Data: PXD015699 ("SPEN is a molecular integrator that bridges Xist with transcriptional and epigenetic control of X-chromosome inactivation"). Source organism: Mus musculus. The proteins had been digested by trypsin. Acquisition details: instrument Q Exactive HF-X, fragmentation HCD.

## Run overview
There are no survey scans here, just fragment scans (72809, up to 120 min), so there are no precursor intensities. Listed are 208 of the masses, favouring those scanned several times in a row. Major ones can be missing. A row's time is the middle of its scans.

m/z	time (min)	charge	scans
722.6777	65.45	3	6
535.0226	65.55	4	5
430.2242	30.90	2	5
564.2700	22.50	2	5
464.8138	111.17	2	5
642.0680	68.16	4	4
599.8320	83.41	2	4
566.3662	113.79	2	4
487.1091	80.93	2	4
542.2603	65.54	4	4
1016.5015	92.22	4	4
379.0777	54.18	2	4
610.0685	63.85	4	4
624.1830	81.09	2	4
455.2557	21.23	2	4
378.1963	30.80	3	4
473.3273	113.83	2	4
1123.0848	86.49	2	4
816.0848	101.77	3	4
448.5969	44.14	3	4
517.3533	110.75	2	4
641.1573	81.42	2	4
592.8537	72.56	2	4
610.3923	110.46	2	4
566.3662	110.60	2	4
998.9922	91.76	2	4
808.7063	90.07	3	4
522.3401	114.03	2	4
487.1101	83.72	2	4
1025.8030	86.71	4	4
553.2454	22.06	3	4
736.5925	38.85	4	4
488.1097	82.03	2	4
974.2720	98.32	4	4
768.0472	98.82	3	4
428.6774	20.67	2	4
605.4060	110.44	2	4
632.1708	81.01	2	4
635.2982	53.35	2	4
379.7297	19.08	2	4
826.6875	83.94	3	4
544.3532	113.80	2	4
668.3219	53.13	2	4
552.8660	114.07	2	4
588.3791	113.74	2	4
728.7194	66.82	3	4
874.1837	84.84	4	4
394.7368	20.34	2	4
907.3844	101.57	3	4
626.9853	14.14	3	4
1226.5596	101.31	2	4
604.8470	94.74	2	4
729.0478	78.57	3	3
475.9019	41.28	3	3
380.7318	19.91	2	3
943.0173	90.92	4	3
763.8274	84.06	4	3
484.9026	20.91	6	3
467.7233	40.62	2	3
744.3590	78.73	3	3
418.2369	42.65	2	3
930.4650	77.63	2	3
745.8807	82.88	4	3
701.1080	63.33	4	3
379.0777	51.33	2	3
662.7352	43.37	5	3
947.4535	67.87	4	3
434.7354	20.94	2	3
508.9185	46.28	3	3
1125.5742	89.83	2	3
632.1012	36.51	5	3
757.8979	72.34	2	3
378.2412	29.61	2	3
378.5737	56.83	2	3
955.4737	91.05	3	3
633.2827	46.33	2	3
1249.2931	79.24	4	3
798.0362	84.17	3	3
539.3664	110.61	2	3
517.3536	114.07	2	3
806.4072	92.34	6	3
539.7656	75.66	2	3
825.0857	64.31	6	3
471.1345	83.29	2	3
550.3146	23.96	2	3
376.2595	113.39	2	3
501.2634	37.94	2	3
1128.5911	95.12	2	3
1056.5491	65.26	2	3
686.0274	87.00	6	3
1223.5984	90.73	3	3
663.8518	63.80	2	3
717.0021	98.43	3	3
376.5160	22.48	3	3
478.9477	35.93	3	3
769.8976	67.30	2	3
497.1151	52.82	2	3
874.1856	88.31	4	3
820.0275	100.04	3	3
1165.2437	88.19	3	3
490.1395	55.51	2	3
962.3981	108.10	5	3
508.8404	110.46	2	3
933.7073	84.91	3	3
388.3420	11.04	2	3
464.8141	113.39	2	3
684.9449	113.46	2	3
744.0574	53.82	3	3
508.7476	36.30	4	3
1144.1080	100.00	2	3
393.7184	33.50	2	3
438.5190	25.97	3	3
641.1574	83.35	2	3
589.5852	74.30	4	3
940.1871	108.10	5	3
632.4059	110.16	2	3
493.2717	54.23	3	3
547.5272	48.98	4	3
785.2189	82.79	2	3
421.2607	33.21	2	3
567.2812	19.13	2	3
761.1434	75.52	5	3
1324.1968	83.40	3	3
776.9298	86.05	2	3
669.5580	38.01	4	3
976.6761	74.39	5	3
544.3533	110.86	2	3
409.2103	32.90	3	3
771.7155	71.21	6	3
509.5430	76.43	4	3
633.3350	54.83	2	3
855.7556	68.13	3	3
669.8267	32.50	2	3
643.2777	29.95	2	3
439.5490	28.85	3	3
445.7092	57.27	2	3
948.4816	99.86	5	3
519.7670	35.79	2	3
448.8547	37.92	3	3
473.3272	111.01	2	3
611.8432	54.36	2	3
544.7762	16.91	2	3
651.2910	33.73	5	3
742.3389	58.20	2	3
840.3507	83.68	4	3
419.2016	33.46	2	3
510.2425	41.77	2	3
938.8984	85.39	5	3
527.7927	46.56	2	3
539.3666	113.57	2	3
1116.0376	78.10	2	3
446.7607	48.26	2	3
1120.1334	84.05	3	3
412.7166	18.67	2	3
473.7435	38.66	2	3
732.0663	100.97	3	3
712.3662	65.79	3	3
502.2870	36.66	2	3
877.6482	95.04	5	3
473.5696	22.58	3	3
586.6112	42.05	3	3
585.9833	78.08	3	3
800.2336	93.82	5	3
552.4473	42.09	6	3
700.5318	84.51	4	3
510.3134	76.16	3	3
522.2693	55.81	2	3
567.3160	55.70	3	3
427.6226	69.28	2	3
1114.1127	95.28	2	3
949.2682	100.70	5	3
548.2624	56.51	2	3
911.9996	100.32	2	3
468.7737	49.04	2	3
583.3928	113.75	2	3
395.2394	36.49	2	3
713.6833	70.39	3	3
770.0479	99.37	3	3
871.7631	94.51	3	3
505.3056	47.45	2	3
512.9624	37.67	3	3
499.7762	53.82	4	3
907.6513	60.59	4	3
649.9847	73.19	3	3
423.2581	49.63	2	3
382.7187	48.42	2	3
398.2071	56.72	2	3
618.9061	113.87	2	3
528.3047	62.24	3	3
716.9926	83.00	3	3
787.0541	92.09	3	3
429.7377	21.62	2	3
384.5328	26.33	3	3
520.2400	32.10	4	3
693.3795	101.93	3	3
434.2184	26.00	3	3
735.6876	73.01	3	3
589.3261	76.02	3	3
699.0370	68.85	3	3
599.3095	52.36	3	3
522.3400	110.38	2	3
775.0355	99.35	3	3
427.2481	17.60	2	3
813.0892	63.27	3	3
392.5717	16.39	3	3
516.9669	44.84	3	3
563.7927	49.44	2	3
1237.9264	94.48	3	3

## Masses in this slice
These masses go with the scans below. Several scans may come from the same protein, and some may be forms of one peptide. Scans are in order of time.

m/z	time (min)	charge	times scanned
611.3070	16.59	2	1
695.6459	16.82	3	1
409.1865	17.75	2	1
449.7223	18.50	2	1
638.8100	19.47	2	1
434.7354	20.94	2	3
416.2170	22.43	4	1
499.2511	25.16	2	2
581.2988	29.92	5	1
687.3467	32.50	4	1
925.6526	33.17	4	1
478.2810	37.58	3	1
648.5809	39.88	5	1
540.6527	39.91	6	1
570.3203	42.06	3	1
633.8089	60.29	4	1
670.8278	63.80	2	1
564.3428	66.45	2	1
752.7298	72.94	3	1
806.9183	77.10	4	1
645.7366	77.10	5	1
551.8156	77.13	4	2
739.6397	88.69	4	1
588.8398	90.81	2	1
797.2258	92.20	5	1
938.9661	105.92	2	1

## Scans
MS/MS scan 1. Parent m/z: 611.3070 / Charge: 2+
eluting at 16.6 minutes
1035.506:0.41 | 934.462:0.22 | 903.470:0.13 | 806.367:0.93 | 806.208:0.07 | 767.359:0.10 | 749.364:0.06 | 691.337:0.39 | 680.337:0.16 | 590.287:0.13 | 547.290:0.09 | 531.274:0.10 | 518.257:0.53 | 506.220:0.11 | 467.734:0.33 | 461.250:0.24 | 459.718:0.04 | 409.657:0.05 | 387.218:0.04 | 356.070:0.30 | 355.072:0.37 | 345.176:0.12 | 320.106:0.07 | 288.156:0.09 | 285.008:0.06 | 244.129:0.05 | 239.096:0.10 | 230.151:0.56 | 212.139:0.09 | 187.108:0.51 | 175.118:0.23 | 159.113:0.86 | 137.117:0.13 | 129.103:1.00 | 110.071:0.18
Explained peaks: 159.113 (a2), 175.118 (y1), 187.108 (b2), 212.139 (int(TK-18)), 230.151 (int(TK)), 244.129 (int(KD)), 288.156 (b3), 345.176 (int(TKD)), 461.250 (y5), 467.734 (y9^2), 518.257 (y10^2), 531.274 (b5), 590.287 (y6), 691.337 (y7), 806.367 (y8), 934.462 (y9), 1035.506 (y10)
Likeliest peptide: SVTKDTEGSAAR (secure)

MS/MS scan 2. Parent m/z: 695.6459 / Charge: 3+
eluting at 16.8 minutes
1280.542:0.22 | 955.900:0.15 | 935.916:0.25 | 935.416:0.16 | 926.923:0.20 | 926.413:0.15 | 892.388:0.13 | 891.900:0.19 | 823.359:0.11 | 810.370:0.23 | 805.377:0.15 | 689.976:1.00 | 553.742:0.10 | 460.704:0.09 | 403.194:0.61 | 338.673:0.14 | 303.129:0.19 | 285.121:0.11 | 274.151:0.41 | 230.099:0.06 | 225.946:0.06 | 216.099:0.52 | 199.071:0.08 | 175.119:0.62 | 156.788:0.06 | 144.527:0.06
Explained peaks: 175.119 (y1), 199.071 (b2-17), 216.099 (b2), 274.151 (y4^2), 285.121 (b3-18), 303.129 (b3), 338.673 (y5^2), 403.194 (y6^2), 460.704 (y7^2), 553.742 (y9^2), 689.976 (p-17^3), 805.377 (y6), 810.370 (y14^2), 823.359 (b8), 891.900 (y15^2), 926.413 (y16-18^2), 926.923 (y16-17^2), 935.416 (y16^2), 935.916 (y16^2 isotope), 955.900 (b17^2), 1280.542 (b12)
Likeliest peptide: TNSYGGKDRGEDEESRER (secure)

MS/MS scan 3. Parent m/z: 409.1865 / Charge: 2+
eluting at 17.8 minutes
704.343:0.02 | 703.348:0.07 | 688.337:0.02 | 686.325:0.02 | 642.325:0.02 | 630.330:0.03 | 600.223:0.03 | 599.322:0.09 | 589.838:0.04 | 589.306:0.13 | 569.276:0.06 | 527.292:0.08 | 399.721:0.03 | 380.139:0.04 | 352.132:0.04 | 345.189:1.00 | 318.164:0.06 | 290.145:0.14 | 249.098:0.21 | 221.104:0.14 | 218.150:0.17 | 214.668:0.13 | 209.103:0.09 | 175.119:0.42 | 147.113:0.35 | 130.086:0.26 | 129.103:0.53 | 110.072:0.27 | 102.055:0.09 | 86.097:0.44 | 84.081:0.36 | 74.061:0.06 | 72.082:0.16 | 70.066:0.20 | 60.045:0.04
Explained peaks: 84.081 (K-17 immonium), 110.072 (H immonium), 129.103 (y1-18), 130.086 (y1-17), 147.113 (y1), 218.150 (y2), 221.104 (a2), 249.098 (b2), 352.132 (int(MGY)), 380.139 (b3), 569.276 (y5), 600.223 (b5)
Likeliest peptide: (pyro)-QHMGYAK (secure)

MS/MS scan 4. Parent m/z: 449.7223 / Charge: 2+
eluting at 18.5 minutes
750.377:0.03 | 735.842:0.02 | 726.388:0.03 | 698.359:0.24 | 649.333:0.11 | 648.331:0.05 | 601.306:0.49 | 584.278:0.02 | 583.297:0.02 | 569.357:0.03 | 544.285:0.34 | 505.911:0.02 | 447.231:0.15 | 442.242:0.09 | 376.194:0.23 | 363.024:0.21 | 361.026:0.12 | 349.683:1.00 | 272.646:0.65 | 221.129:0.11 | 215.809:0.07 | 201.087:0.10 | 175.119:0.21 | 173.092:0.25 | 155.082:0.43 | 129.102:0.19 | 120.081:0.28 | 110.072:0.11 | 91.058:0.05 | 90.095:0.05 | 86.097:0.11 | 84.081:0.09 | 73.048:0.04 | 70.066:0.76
Explained peaks: 70.066 (P immonium), 155.082 (int(PG)), 173.092 (a2), 175.119 (y1), 201.087 (b2), 272.646 (y6^2), 349.683 (y8^2), 376.194 (y4), 447.231 (y5), 544.285 (y6), 583.297 (y7-18), 584.278 (y7-17), 601.306 (y7), 698.359 (y8)
Likeliest peptide: EAPGPAGSGR (secure)

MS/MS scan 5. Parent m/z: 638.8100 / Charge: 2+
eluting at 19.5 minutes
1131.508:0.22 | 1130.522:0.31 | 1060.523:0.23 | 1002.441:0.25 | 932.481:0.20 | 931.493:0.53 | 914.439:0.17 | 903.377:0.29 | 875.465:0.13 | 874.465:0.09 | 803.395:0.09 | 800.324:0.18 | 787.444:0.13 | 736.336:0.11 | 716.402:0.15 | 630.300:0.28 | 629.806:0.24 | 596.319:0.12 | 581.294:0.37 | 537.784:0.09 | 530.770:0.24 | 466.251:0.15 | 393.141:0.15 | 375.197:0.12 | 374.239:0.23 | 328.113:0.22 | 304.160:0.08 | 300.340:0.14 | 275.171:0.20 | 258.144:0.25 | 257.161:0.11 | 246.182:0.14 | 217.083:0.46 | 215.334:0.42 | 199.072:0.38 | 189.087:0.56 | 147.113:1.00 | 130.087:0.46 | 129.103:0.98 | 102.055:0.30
Explained peaks: 102.055 (E immonium), 129.103 (y1-18), 130.087 (y1-17), 147.113 (y1), 189.087 (a2), 199.072 (b2-18), 217.083 (b2), 257.161 (y2-18), 258.144 (y2-17), 275.171 (y2), 328.113 (b3-18), 374.239 (y3), 466.251 (y9^2), 530.770 (y10^2), 581.294 (y11^2), 629.806 (p-18^2), 630.300 (p-17^2), 716.402 (y6), 787.444 (y7), 874.465 (y8), 903.377 (b9), 931.493 (y9), 1002.441 (b10), 1060.523 (y10)
Likeliest peptide: DTEGSAARDVQK (secure)

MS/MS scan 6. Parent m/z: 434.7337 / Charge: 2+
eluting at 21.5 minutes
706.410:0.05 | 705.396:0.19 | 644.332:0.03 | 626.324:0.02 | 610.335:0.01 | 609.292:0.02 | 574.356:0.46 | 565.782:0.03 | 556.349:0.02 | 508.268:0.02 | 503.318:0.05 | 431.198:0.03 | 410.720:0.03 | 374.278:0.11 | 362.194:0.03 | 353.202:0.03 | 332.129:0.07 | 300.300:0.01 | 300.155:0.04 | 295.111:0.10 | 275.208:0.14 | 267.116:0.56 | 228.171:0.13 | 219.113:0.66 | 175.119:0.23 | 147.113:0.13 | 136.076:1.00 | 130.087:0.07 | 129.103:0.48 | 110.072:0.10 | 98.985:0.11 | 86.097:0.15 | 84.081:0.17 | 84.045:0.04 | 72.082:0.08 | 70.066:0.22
Explained peaks: 72.082 (V immonium), 84.045 (E-18 immonium), 84.081 (K-17 immonium), 129.103 (y1-18), 130.087 (y1-17), 136.076 (Y immonium), 147.113 (y1), 228.171 (int(VK)), 267.116 (a2), 275.208 (y2), 295.111 (b2), 300.155 (int(AEV)), 332.129 (int(MAE)), 353.202 (y6^2), 374.278 (y3), 431.198 (int(MAEV)), 503.318 (y4), 556.349 (y5-18), 574.356 (y5), 705.396 (y6)
Likeliest peptide: YMAEVKK (secure)

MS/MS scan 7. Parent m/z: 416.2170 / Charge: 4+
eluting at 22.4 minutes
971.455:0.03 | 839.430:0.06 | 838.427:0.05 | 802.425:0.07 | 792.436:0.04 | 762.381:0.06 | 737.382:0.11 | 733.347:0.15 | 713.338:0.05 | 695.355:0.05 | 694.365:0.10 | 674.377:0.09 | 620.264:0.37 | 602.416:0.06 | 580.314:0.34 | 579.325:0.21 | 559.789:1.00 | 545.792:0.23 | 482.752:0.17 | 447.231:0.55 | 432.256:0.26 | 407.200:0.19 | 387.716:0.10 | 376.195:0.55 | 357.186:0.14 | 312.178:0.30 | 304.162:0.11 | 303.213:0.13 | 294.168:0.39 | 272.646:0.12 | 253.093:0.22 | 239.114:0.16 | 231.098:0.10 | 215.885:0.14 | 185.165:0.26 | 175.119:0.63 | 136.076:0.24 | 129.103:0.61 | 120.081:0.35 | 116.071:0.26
Against scan 4, this peptide measures about 763.41 Da heavier. Shared peaks include that scan's y1, y4, y5 and y6^2.
Explained peaks: 175.119 (y1), 272.646 (y6^2), 357.186 (b3), 376.195 (y4), 447.231 (y5), 482.752 (b9^2), 559.789 (b11^2)
Likeliest peptide: RAEPPGREAPGPAGSGR (probable)

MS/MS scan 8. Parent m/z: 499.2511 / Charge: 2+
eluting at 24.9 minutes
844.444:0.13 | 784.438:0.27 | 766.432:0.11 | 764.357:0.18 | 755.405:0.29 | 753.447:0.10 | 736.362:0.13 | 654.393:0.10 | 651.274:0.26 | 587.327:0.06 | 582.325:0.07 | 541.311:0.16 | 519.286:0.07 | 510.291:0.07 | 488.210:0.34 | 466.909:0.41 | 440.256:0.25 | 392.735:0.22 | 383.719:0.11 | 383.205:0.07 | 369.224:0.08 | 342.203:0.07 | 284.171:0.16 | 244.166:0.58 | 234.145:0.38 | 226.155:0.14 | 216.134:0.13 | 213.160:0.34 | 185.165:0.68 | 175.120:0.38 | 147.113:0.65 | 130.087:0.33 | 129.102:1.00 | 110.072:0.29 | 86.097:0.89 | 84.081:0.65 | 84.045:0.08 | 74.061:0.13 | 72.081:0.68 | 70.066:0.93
Explained peaks: 74.061 (T immonium), 84.081 (K-17 immonium), 86.097 (L/I immonium), 129.102 (y1-18), 130.087 (y1-17), 147.113 (y1), 216.134 (y2-18), 234.145 (y2), 488.210 (b4), 510.291 (y4), 651.274 (b5), 736.362 (a6), 764.357 (b6)
Likeliest peptide: RTDDYLSK (secure)

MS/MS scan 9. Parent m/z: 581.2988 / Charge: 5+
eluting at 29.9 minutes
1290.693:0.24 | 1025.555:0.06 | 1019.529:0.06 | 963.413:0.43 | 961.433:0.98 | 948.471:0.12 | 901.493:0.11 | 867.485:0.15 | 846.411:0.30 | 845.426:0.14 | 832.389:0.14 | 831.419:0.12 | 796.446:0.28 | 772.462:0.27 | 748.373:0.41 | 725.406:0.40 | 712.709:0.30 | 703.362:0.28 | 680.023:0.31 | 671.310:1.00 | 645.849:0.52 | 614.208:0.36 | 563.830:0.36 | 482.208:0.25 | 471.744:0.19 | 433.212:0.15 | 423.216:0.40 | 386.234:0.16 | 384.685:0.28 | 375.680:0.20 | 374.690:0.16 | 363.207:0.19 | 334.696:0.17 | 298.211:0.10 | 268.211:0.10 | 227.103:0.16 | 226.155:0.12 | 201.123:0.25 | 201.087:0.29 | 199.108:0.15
Explained peaks: 199.108 (int(EP-28)), 226.155 (int(PK)), 227.103 (int(EP)), 334.696 (y6^2), 363.207 (y7^2), 375.680 (b6-18^2), 384.685 (b6^2), 433.212 (b7^2), 645.849 (y14^2), 671.310 (b5), 680.023 (y21^3), 703.362 (y15^2), 725.406 (y7), 796.446 (y8), 846.411 (b15-18^2), 867.485 (y9), 1019.529 (y21^2), 1025.555 (y11), 1290.693 (y14)
Likeliest peptide: QRQEEPPPGPQRPDPPASAAAGPGNPKR (probable)

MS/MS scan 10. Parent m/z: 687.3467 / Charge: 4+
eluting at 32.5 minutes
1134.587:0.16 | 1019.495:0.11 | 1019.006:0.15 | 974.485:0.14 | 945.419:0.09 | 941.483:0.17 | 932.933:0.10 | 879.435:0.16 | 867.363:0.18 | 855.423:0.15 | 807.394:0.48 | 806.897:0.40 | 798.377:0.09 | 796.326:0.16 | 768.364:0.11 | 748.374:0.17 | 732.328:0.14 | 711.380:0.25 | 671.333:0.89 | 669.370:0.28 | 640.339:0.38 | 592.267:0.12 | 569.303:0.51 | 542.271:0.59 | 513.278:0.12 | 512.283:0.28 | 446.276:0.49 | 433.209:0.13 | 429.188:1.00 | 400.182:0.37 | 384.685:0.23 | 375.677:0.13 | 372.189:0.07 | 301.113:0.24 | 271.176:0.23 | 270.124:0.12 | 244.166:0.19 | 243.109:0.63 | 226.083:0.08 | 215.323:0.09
Compared with scan 9, this peptide measures about 156.10 Da lighter. Recurring here: scan 9's b6^2 and b7^2. Moved by the same mass, divided by the ion's charge: that scan's y7 to 569.303 (y6 here), y8 to 640.339 (y7 here), y9 to 711.380 (y8 here), y14 to 1134.587 (y13 here), y21^2 to 941.483 (y20^2 here).
Explained peaks: 244.166 (y2), 375.677 (b6-18^2), 384.685 (b6^2), 433.209 (b7^2), 512.283 (y5), 542.271 (b4), 569.303 (y6), 640.339 (y7), 711.380 (y8), 768.364 (b6), 798.377 (b14-17^2), 806.897 (b14^2), 807.394 (b14^2 isotope), 855.423 (b15^2), 941.483 (y20^2), 1019.495 (b9), 1134.587 (y13)
Likeliest peptide: QRQEEPPPGPQRPDPPASAAAGPGNPK (probable)

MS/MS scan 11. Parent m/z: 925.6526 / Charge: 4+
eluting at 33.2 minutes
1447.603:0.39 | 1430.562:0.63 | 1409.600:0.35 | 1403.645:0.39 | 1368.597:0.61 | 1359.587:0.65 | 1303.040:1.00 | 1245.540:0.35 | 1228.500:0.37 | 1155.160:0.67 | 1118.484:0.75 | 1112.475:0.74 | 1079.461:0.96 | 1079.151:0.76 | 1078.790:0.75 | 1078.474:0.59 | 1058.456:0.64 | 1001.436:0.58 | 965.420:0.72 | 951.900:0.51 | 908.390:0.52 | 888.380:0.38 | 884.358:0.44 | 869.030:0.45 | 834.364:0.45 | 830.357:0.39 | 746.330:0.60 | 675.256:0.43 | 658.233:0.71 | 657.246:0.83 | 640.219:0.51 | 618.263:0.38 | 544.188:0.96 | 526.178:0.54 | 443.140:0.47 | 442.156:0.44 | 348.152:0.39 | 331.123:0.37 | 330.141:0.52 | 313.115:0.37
Explained peaks: 330.141 (y3-18), 331.123 (y3-17), 348.152 (y3), 442.156 (b4-18), 443.140 (b4-17), 544.188 (b5-17), 657.246 (b6-18), 658.233 (b6-17), 675.256 (b6), 830.357 (b15-17^2), 951.900 (b17-17^2), 965.420 (y9), 1001.436 (b18-17^2), 1058.456 (b19-17^2), 1118.484 (y21-17^2), 1228.500 (b11-17), 1245.540 (b11), 1303.040 (b24-17^2), 1359.587 (b25-17^2), 1409.600 (y13), 1430.562 (b13-17), 1447.603 (b13)
Likeliest peptide: QSEDTNPESKESDTKNEVNGTSEDIKSEGDTQSN (uncertain)

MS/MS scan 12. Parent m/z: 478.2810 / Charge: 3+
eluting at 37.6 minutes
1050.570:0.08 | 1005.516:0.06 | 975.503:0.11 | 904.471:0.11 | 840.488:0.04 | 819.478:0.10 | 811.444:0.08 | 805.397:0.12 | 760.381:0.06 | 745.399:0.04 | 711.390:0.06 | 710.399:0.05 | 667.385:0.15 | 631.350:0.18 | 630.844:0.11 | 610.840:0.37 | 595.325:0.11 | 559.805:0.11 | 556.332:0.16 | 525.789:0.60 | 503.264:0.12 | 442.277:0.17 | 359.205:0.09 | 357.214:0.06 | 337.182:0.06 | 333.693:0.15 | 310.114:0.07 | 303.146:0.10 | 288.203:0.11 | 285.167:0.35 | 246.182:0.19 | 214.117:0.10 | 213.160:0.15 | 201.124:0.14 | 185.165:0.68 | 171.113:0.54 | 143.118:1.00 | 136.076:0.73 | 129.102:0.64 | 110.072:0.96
Explained peaks: 110.072 (H immonium), 129.102 (y1-18), 185.165 (a2), 213.160 (b2), 246.182 (y2), 357.214 (y3-18), 525.789 (y9^2), 610.840 (y11^2), 667.385 (y12^2), 1050.570 (y9)
Likeliest peptide: VIGLPGHREVEVK (probable)

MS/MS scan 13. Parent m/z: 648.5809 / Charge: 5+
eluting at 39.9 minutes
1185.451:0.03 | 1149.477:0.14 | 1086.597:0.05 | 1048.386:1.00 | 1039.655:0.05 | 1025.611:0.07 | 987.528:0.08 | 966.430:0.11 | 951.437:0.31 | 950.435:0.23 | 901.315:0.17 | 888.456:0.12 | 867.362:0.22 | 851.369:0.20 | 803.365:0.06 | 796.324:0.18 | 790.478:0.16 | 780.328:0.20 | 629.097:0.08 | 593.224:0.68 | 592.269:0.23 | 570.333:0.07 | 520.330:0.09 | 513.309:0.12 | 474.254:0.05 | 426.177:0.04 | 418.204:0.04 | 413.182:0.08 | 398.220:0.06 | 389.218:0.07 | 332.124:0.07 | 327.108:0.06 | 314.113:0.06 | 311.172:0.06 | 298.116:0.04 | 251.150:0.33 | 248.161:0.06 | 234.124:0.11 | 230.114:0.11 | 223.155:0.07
Explained peaks: 230.114 (b2), 248.161 (y2), 474.254 (y4), 520.330 (y9^2), 790.478 (y14^2), 1039.655 (y9)
Likeliest peptide: TQKPPQKPAPTVVSVTPTVKDPLVKKPETK (uncertain)

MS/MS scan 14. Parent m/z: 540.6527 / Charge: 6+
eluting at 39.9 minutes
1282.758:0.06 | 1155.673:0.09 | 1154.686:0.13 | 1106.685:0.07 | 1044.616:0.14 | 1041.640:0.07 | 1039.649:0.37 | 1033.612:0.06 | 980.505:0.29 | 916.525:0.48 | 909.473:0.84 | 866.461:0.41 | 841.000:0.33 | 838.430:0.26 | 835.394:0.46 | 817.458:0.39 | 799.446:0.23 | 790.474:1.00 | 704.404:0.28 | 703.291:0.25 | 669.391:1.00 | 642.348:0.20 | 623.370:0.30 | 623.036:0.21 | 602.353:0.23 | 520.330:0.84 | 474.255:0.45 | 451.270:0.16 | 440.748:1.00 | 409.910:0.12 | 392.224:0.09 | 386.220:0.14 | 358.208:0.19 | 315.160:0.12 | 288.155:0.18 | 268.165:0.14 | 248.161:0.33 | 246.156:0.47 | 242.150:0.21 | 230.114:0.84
Explained peaks: 230.114 (b2), 248.161 (y2), 288.155 (int(SVT)), 358.208 (b3), 392.224 (b11^3), 451.270 (int(QKPP)), 474.255 (y4), 520.330 (y9^2), 602.353 (y5), 623.036 (y17^3), 623.370 (y17^3 isotope), 790.474 (y14^2), 841.000 (y15^2), 1039.649 (y9), 1154.686 (y10)
Likeliest peptide: TQKPPQKPAPTVVSVTPTVKDPLVKKPETK (probable)

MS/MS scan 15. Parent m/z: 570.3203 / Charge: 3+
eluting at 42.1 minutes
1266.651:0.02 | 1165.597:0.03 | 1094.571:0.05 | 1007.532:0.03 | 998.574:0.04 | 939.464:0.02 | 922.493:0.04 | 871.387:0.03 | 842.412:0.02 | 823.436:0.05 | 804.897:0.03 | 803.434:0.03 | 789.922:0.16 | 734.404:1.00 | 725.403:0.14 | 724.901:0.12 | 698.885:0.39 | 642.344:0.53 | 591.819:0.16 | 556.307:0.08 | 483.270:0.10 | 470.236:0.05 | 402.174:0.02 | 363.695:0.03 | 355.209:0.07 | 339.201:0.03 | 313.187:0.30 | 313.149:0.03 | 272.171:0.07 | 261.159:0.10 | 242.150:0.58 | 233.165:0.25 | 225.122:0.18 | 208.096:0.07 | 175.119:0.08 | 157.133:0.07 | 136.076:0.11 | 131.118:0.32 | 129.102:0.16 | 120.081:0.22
Explained peaks: 175.119 (y1), 225.122 (b2-17), 242.150 (b2), 272.171 (y2), 313.187 (b3), 483.270 (y4), 556.307 (y10^2), 591.819 (y11^2), 642.344 (y12^2), 698.885 (y13^2), 725.403 (y14-18^2), 734.404 (y14^2), 789.922 (y15-17^2), 1007.532 (y9-17), 1094.571 (y10-17), 1165.597 (y11-17), 1266.651 (y12-17)
Likeliest peptide: LQAITASSANLRPNPR (secure)

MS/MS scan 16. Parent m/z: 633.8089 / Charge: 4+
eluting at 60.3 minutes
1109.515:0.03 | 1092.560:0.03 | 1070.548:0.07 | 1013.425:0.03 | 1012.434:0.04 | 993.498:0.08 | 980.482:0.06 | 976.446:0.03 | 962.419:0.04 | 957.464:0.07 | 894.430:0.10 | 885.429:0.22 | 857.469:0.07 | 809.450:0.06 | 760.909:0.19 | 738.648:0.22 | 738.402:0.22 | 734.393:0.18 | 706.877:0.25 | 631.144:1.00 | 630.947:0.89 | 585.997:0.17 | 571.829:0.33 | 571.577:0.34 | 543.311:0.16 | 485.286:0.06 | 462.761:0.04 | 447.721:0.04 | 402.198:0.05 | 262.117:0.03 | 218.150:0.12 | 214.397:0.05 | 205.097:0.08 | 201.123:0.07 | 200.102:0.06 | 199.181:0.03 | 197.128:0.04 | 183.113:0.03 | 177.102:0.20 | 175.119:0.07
Explained peaks: 402.198 (y5), 447.721 (b8^2), 894.430 (b8), 980.482 (y10), 993.498 (b9), 1092.560 (b10), 1109.515 (y11)
Likeliest peptide: LQGHTLEDVVMAEEGDIHRPGSAA (probable)

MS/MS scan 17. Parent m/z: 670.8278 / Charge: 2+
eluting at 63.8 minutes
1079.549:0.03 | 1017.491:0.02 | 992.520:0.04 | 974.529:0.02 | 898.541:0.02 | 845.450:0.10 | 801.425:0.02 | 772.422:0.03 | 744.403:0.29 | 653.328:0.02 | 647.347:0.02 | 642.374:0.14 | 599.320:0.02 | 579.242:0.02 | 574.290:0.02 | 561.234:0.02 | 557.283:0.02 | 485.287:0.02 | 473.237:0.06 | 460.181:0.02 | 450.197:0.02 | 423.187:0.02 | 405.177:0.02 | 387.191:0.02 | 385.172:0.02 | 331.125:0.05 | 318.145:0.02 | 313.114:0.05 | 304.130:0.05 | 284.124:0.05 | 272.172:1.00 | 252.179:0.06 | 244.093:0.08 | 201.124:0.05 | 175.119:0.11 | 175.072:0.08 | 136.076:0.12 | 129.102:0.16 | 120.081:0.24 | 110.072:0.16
Explained peaks: 120.081 (F immonium), 175.072 (b2), 175.119 (y1), 244.093 (b3-18), 272.172 (y2), 331.125 (b4-18), 423.187 (int(SSFT)), 473.237 (int(PFID)), 579.242 (b6-18), 647.347 (y5), 744.403 (y6), 845.450 (y7), 992.520 (y8), 1079.549 (y9)
Likeliest peptide: SSSSFTPFIDPR (secure)

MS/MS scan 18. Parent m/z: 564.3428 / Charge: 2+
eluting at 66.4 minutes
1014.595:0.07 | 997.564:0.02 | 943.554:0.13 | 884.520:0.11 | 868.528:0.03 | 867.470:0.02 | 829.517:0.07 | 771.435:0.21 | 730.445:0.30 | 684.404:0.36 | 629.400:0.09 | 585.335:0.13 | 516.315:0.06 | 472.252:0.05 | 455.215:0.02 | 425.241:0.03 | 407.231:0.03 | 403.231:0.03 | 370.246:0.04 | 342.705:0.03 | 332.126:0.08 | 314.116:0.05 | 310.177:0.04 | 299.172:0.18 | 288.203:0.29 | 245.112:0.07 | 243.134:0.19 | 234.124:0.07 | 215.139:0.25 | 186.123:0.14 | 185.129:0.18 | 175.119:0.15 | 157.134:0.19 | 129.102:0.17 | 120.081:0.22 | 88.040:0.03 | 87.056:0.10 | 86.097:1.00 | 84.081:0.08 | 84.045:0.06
Explained peaks: 86.097 (L/I immonium), 87.056 (N immonium), 88.040 (D immonium), 157.134 (a2), 175.119 (y1), 185.129 (b2), 215.139 (int(TL)), 288.203 (y2), 299.172 (b3), 403.231 (y3), 516.315 (y4), 629.400 (y5), 730.445 (y6), 829.517 (y7), 943.554 (y8), 997.564 (y9-17), 1014.595 (y9)
Likeliest peptide: IANVTLIDLR (secure)
Likely interfering peptide: ELLSVLRAPE, 2+, precursor 563.83. Ions: 243.134 (b2), 245.112 (y2), 472.252 (y4), 585.335 (y5), 684.404 (y6), 771.435 (y7), 884.520 (y8)

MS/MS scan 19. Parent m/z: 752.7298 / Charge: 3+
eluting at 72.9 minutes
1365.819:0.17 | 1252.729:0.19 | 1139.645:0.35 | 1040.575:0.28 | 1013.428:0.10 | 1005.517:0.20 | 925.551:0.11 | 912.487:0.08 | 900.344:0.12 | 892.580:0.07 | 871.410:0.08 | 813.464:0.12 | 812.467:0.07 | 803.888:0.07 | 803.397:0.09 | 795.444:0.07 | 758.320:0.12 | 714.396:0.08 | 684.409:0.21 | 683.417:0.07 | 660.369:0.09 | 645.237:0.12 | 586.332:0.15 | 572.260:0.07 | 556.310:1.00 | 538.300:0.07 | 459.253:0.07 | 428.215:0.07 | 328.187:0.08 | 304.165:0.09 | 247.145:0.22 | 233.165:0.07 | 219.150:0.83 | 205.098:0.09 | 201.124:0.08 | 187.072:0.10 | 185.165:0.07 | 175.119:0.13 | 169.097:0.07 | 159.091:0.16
Explained peaks: 187.072 (int(GE)), 205.098 (int(FG)), 219.150 (a2), 247.145 (b2), 304.165 (b3), 328.187 (int(DVL)), 459.253 (y4), 538.300 (y5-18), 556.310 (y5), 683.417 (y12^2), 684.409 (y6), 795.444 (y7-17), 812.467 (y7), 912.487 (y16^2), 925.551 (y8), 1005.517 (y18^2), 1040.575 (y9), 1139.645 (y10), 1252.729 (y11), 1365.819 (y12)
Likeliest peptide: VFGEEDDVLIVDLQKPPTNK (secure)

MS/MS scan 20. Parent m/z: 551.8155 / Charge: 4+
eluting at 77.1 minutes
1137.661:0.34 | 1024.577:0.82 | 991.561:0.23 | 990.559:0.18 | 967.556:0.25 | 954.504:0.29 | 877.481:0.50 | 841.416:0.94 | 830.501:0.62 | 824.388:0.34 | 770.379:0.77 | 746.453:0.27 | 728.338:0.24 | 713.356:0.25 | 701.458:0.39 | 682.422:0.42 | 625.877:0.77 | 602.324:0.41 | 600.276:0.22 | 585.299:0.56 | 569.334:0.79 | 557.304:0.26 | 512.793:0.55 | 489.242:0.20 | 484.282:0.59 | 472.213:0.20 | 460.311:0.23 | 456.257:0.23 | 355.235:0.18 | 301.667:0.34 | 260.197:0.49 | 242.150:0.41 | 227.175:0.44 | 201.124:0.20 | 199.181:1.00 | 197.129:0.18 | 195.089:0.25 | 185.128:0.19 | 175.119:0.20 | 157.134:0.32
Explained peaks: 157.134 (a2), 185.128 (b2), 195.089 (int(GH)), 199.181 (int(LL-28)), 201.124 (int(SL)), 227.175 (int(LL)), 242.150 (int(LQ)), 260.197 (y2), 355.235 (int(GALL)), 456.257 (b4), 460.311 (y4), 472.213 (int(ARDE)), 484.282 (y8^2), 512.793 (y9^2), 557.304 (a5), 569.334 (y10^2), 585.299 (b5), 625.877 (y11^2), 682.422 (y12^2), 701.458 (y6), 713.356 (b6), 746.453 (y14^2), 770.379 (b7), 824.388 (b8-17), 830.501 (y7), 841.416 (b8), 954.504 (b9), 967.556 (y8), 1024.577 (y9), 1137.661 (y10)
Likeliest peptide: LARDEQGALLLGHELQSLLK (secure)

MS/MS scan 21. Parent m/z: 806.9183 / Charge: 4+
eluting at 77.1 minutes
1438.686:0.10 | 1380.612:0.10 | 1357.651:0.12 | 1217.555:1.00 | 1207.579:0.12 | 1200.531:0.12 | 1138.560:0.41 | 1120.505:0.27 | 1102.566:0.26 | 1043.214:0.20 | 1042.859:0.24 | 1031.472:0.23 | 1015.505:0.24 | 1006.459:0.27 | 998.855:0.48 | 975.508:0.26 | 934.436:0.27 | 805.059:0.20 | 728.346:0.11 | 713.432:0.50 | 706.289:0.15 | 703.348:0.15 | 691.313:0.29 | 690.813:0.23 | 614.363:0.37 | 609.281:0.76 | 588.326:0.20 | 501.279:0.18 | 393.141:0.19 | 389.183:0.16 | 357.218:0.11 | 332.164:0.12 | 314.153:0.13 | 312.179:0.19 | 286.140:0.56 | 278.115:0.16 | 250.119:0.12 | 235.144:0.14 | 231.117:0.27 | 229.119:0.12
Explained peaks: 231.117 (b2), 357.218 (y7^2), 501.279 (y5), 614.363 (y6), 713.432 (y7), 805.059 (b22^3), 998.855 (y28^3), 1102.566 (b11), 1138.560 (b21^2)
Likeliest peptide: VMATTGGTNLRDDIMRLDDTVHVVIATPGR (uncertain)

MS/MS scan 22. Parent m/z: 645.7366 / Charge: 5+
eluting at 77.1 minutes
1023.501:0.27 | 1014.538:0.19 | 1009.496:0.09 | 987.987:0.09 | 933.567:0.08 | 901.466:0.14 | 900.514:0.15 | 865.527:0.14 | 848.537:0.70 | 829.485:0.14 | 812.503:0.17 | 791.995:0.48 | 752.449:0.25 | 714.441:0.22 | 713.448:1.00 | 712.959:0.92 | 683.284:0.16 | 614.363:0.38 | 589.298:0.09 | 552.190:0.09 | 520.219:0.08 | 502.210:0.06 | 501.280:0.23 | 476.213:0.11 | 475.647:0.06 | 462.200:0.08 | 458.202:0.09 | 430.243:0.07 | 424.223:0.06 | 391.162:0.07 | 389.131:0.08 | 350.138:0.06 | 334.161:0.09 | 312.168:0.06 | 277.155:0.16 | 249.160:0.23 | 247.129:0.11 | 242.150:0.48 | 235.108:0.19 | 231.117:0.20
Explained peaks: 231.117 (b2), 312.168 (y3-17), 430.243 (y4), 501.280 (y5), 614.363 (y6), 812.503 (y8)
Likeliest peptide: VMATTGGTNLRDDIMRLDDTVHVVIATPGR (uncertain)

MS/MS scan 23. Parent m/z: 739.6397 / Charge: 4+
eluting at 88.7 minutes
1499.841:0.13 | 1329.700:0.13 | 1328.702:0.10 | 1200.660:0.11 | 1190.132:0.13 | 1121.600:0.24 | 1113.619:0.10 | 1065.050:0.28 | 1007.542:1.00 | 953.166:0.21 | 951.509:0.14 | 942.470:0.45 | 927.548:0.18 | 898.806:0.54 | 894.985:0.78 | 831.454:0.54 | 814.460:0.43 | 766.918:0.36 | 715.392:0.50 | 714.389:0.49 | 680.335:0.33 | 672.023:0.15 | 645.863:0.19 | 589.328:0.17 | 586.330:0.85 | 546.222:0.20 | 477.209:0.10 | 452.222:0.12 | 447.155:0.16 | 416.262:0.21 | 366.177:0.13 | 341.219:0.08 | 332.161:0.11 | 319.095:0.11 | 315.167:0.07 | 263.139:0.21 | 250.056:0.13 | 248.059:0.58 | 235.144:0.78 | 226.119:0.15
Explained peaks: 226.119 (int(PQ)), 235.144 (a2), 263.139 (b2), 315.167 (int(SVQ)), 332.161 (b3-18), 366.177 (int(HLD)), 416.262 (y3), 452.222 (int(SVQH)), 589.328 (y9^2), 645.863 (y10^2), 672.023 (y17^3), 766.918 (y12^2), 894.985 (y15^2), 942.470 (b8), 1007.542 (y17^2), 1065.050 (y18^2), 1121.600 (y19^2), 1190.132 (y20^2)
Likeliest peptide: VYSVQHLDPQGAQELLEFTIRDLQR (probable)

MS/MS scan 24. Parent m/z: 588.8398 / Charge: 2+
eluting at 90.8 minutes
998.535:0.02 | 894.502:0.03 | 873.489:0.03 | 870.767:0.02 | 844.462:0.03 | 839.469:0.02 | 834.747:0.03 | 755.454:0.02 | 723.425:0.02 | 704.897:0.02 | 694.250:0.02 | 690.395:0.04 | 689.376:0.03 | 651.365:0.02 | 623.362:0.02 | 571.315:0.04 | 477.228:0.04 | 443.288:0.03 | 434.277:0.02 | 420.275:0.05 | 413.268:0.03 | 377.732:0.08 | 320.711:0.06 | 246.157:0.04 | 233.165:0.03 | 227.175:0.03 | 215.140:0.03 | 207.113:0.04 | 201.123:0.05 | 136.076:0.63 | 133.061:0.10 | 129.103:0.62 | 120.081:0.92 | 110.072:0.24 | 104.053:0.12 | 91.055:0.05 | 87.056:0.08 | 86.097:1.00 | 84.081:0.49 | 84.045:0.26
Explained peaks: no ion series assigned
Likeliest peptide: not identified

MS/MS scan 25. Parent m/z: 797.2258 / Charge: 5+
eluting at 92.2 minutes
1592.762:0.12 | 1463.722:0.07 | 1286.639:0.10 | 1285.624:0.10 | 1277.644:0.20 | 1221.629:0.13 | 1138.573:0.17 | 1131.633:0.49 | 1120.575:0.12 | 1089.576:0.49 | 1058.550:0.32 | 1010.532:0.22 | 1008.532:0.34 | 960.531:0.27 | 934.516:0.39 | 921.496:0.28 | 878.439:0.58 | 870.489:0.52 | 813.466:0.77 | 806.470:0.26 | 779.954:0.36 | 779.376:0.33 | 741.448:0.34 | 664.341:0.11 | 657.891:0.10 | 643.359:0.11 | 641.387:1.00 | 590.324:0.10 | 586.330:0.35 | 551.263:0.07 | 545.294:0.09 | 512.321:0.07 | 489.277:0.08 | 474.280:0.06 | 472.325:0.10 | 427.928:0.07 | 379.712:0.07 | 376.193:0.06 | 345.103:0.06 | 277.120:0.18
Explained peaks: 277.120 (int(FE)), 427.928 (y12^3), 472.325 (y4), 512.321 (b4), 545.294 (b9^2), 641.387 (y12^2), 643.359 (b5), 741.448 (y14^2), 813.466 (b7), 870.489 (y16^2), 921.496 (y25^3), 934.516 (y17^2), 960.531 (b8), 1089.576 (b9), 1131.633 (y21^2), 1277.644 (b11), 1285.624 (b22-18^2), 1463.722 (b12), 1592.762 (b13)
Likeliest peptide: RELLMGIFEMGWEKPSPIQEESIPIALSGRDILAR (probable)

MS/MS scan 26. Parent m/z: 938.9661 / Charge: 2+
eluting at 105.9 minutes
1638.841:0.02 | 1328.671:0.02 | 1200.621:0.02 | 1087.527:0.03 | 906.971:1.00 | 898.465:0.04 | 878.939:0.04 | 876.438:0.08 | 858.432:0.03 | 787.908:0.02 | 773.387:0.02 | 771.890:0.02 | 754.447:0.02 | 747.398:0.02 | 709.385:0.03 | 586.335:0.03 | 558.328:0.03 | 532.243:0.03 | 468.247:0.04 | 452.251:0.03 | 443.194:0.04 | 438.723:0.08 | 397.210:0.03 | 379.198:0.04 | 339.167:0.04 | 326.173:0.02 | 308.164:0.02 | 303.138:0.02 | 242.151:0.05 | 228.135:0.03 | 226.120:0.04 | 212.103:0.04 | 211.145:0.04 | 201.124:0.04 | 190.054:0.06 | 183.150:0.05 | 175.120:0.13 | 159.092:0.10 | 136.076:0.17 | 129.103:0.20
Explained peaks: 175.120 (y1), 190.054 (b1), 303.138 (b2), 326.173 (b3-64), 397.210 (b4-64), 443.194 (b4-18), 468.247 (b5-64), 532.243 (b5), 709.385 (b7-64), 747.398 (y6), 773.387 (b7), 787.908 (y14^2), 858.432 (y7-18), 876.438 (y7), 906.971 (p-64^2), 1087.527 (y9-17), 1200.621 (y10-17), 1328.671 (y11-17)
Likeliest peptide: (ac)-M(ox)ISAAQLLDELMGRDR (probable)

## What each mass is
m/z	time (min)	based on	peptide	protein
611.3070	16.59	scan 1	SVTKDTEGSAAR	Ints4
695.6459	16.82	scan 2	TNSYGGKDRGEDEESRER	Dnmt3b
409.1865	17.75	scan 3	(pyro)-QHMGYAK	Luc7l3
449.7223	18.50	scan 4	EAPGPAGSGR	Trir
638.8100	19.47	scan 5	DTEGSAARDVQK	Ints4
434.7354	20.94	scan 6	YMAEVKK	Trir
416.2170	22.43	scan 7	RAEPPGREAPGPAGSGR	Trir
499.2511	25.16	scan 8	RTDDYLSK	Rnf17
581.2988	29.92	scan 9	QRQEEPPPGPQRPDPPASAAAGPGNPKR	Trir
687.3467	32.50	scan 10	QRQEEPPPGPQRPDPPASAAAGPGNPK	Trir
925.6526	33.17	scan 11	QSEDTNPESKESDTKNEVNGTSEDIKSEGDTQSN (uncertain)	Luc7l3, if the peptide is right
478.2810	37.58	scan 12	VIGLPGHREVEVK	Rnf17
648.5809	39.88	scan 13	TQKPPQKPAPTVVSVTPTVKDPLVKKPETK (uncertain)	Ints12, if the peptide is right
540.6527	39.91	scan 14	TQKPPQKPAPTVVSVTPTVKDPLVKKPETK	Ints12
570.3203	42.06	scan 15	LQAITASSANLRPNPR	Kdm2a
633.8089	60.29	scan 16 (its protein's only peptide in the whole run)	LQGHTLEDVVMAEEGDIHRPGSAA	Sac3d1 (rests on one peptide)
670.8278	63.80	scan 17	SSSSFTPFIDPR	Map4k4
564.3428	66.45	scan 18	IANVTLIDLR	Kdm2a
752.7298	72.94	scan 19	VFGEEDDVLIVDLQKPPTNK	Rnf17
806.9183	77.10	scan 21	VMATTGGTNLRDDIMRLDDTVHVVIATPGR (uncertain)	Ddx6, if the peptide is right
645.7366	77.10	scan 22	VMATTGGTNLRDDIMRLDDTVHVVIATPGR (uncertain)	Ddx6, if the peptide is right
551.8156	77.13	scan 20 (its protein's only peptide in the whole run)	LARDEQGALLLGHELQSLLK	Hmgxb4 (rests on one peptide)
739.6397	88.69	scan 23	VYSVQHLDPQGAQELLEFTIRDLQR	Ints4
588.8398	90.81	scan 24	unknown	-
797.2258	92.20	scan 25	RELLMGIFEMGWEKPSPIQEESIPIALSGRDILAR	Ddx6
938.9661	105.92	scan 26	(ac)-M(ox)ISAAQLLDELMGRDR	Luc7l3

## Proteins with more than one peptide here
- Scans 1, 5 and 23: 3 peptides of Integrator complex subunit 4 (Ints4, Q8CIM8). These scans cover residues 184-199 and 622-646 of its 964 residues.
- Scans 3 and 26: 2 peptides of Luc7-like protein 3 (Luc7l3, Q5SUF2). These scans cover residues 1-16 and 216-222 of its 432 residues. Scan 11 may belong here too.
- Scans 4, 6, 7, 9 and 10: 5 peptides of Telomerase RNA component interacting RNase (Trir, Q9D735). These scans cover residues 7-23, 75-102 and 150-156 of its 173 residues.
- Scans 8, 12 and 19: 3 peptides of RING finger protein 17 (Rnf17, Q99MV7). These scans cover residues 210-217, 636-655 and 772-784 of its 1640 residues.
- Scans 15 and 18: 2 peptides of Lysine-specific demethylase 2A (Kdm2a, P59997). These scans cover residues 819-834 and 1117-1126 of its 1161 residues.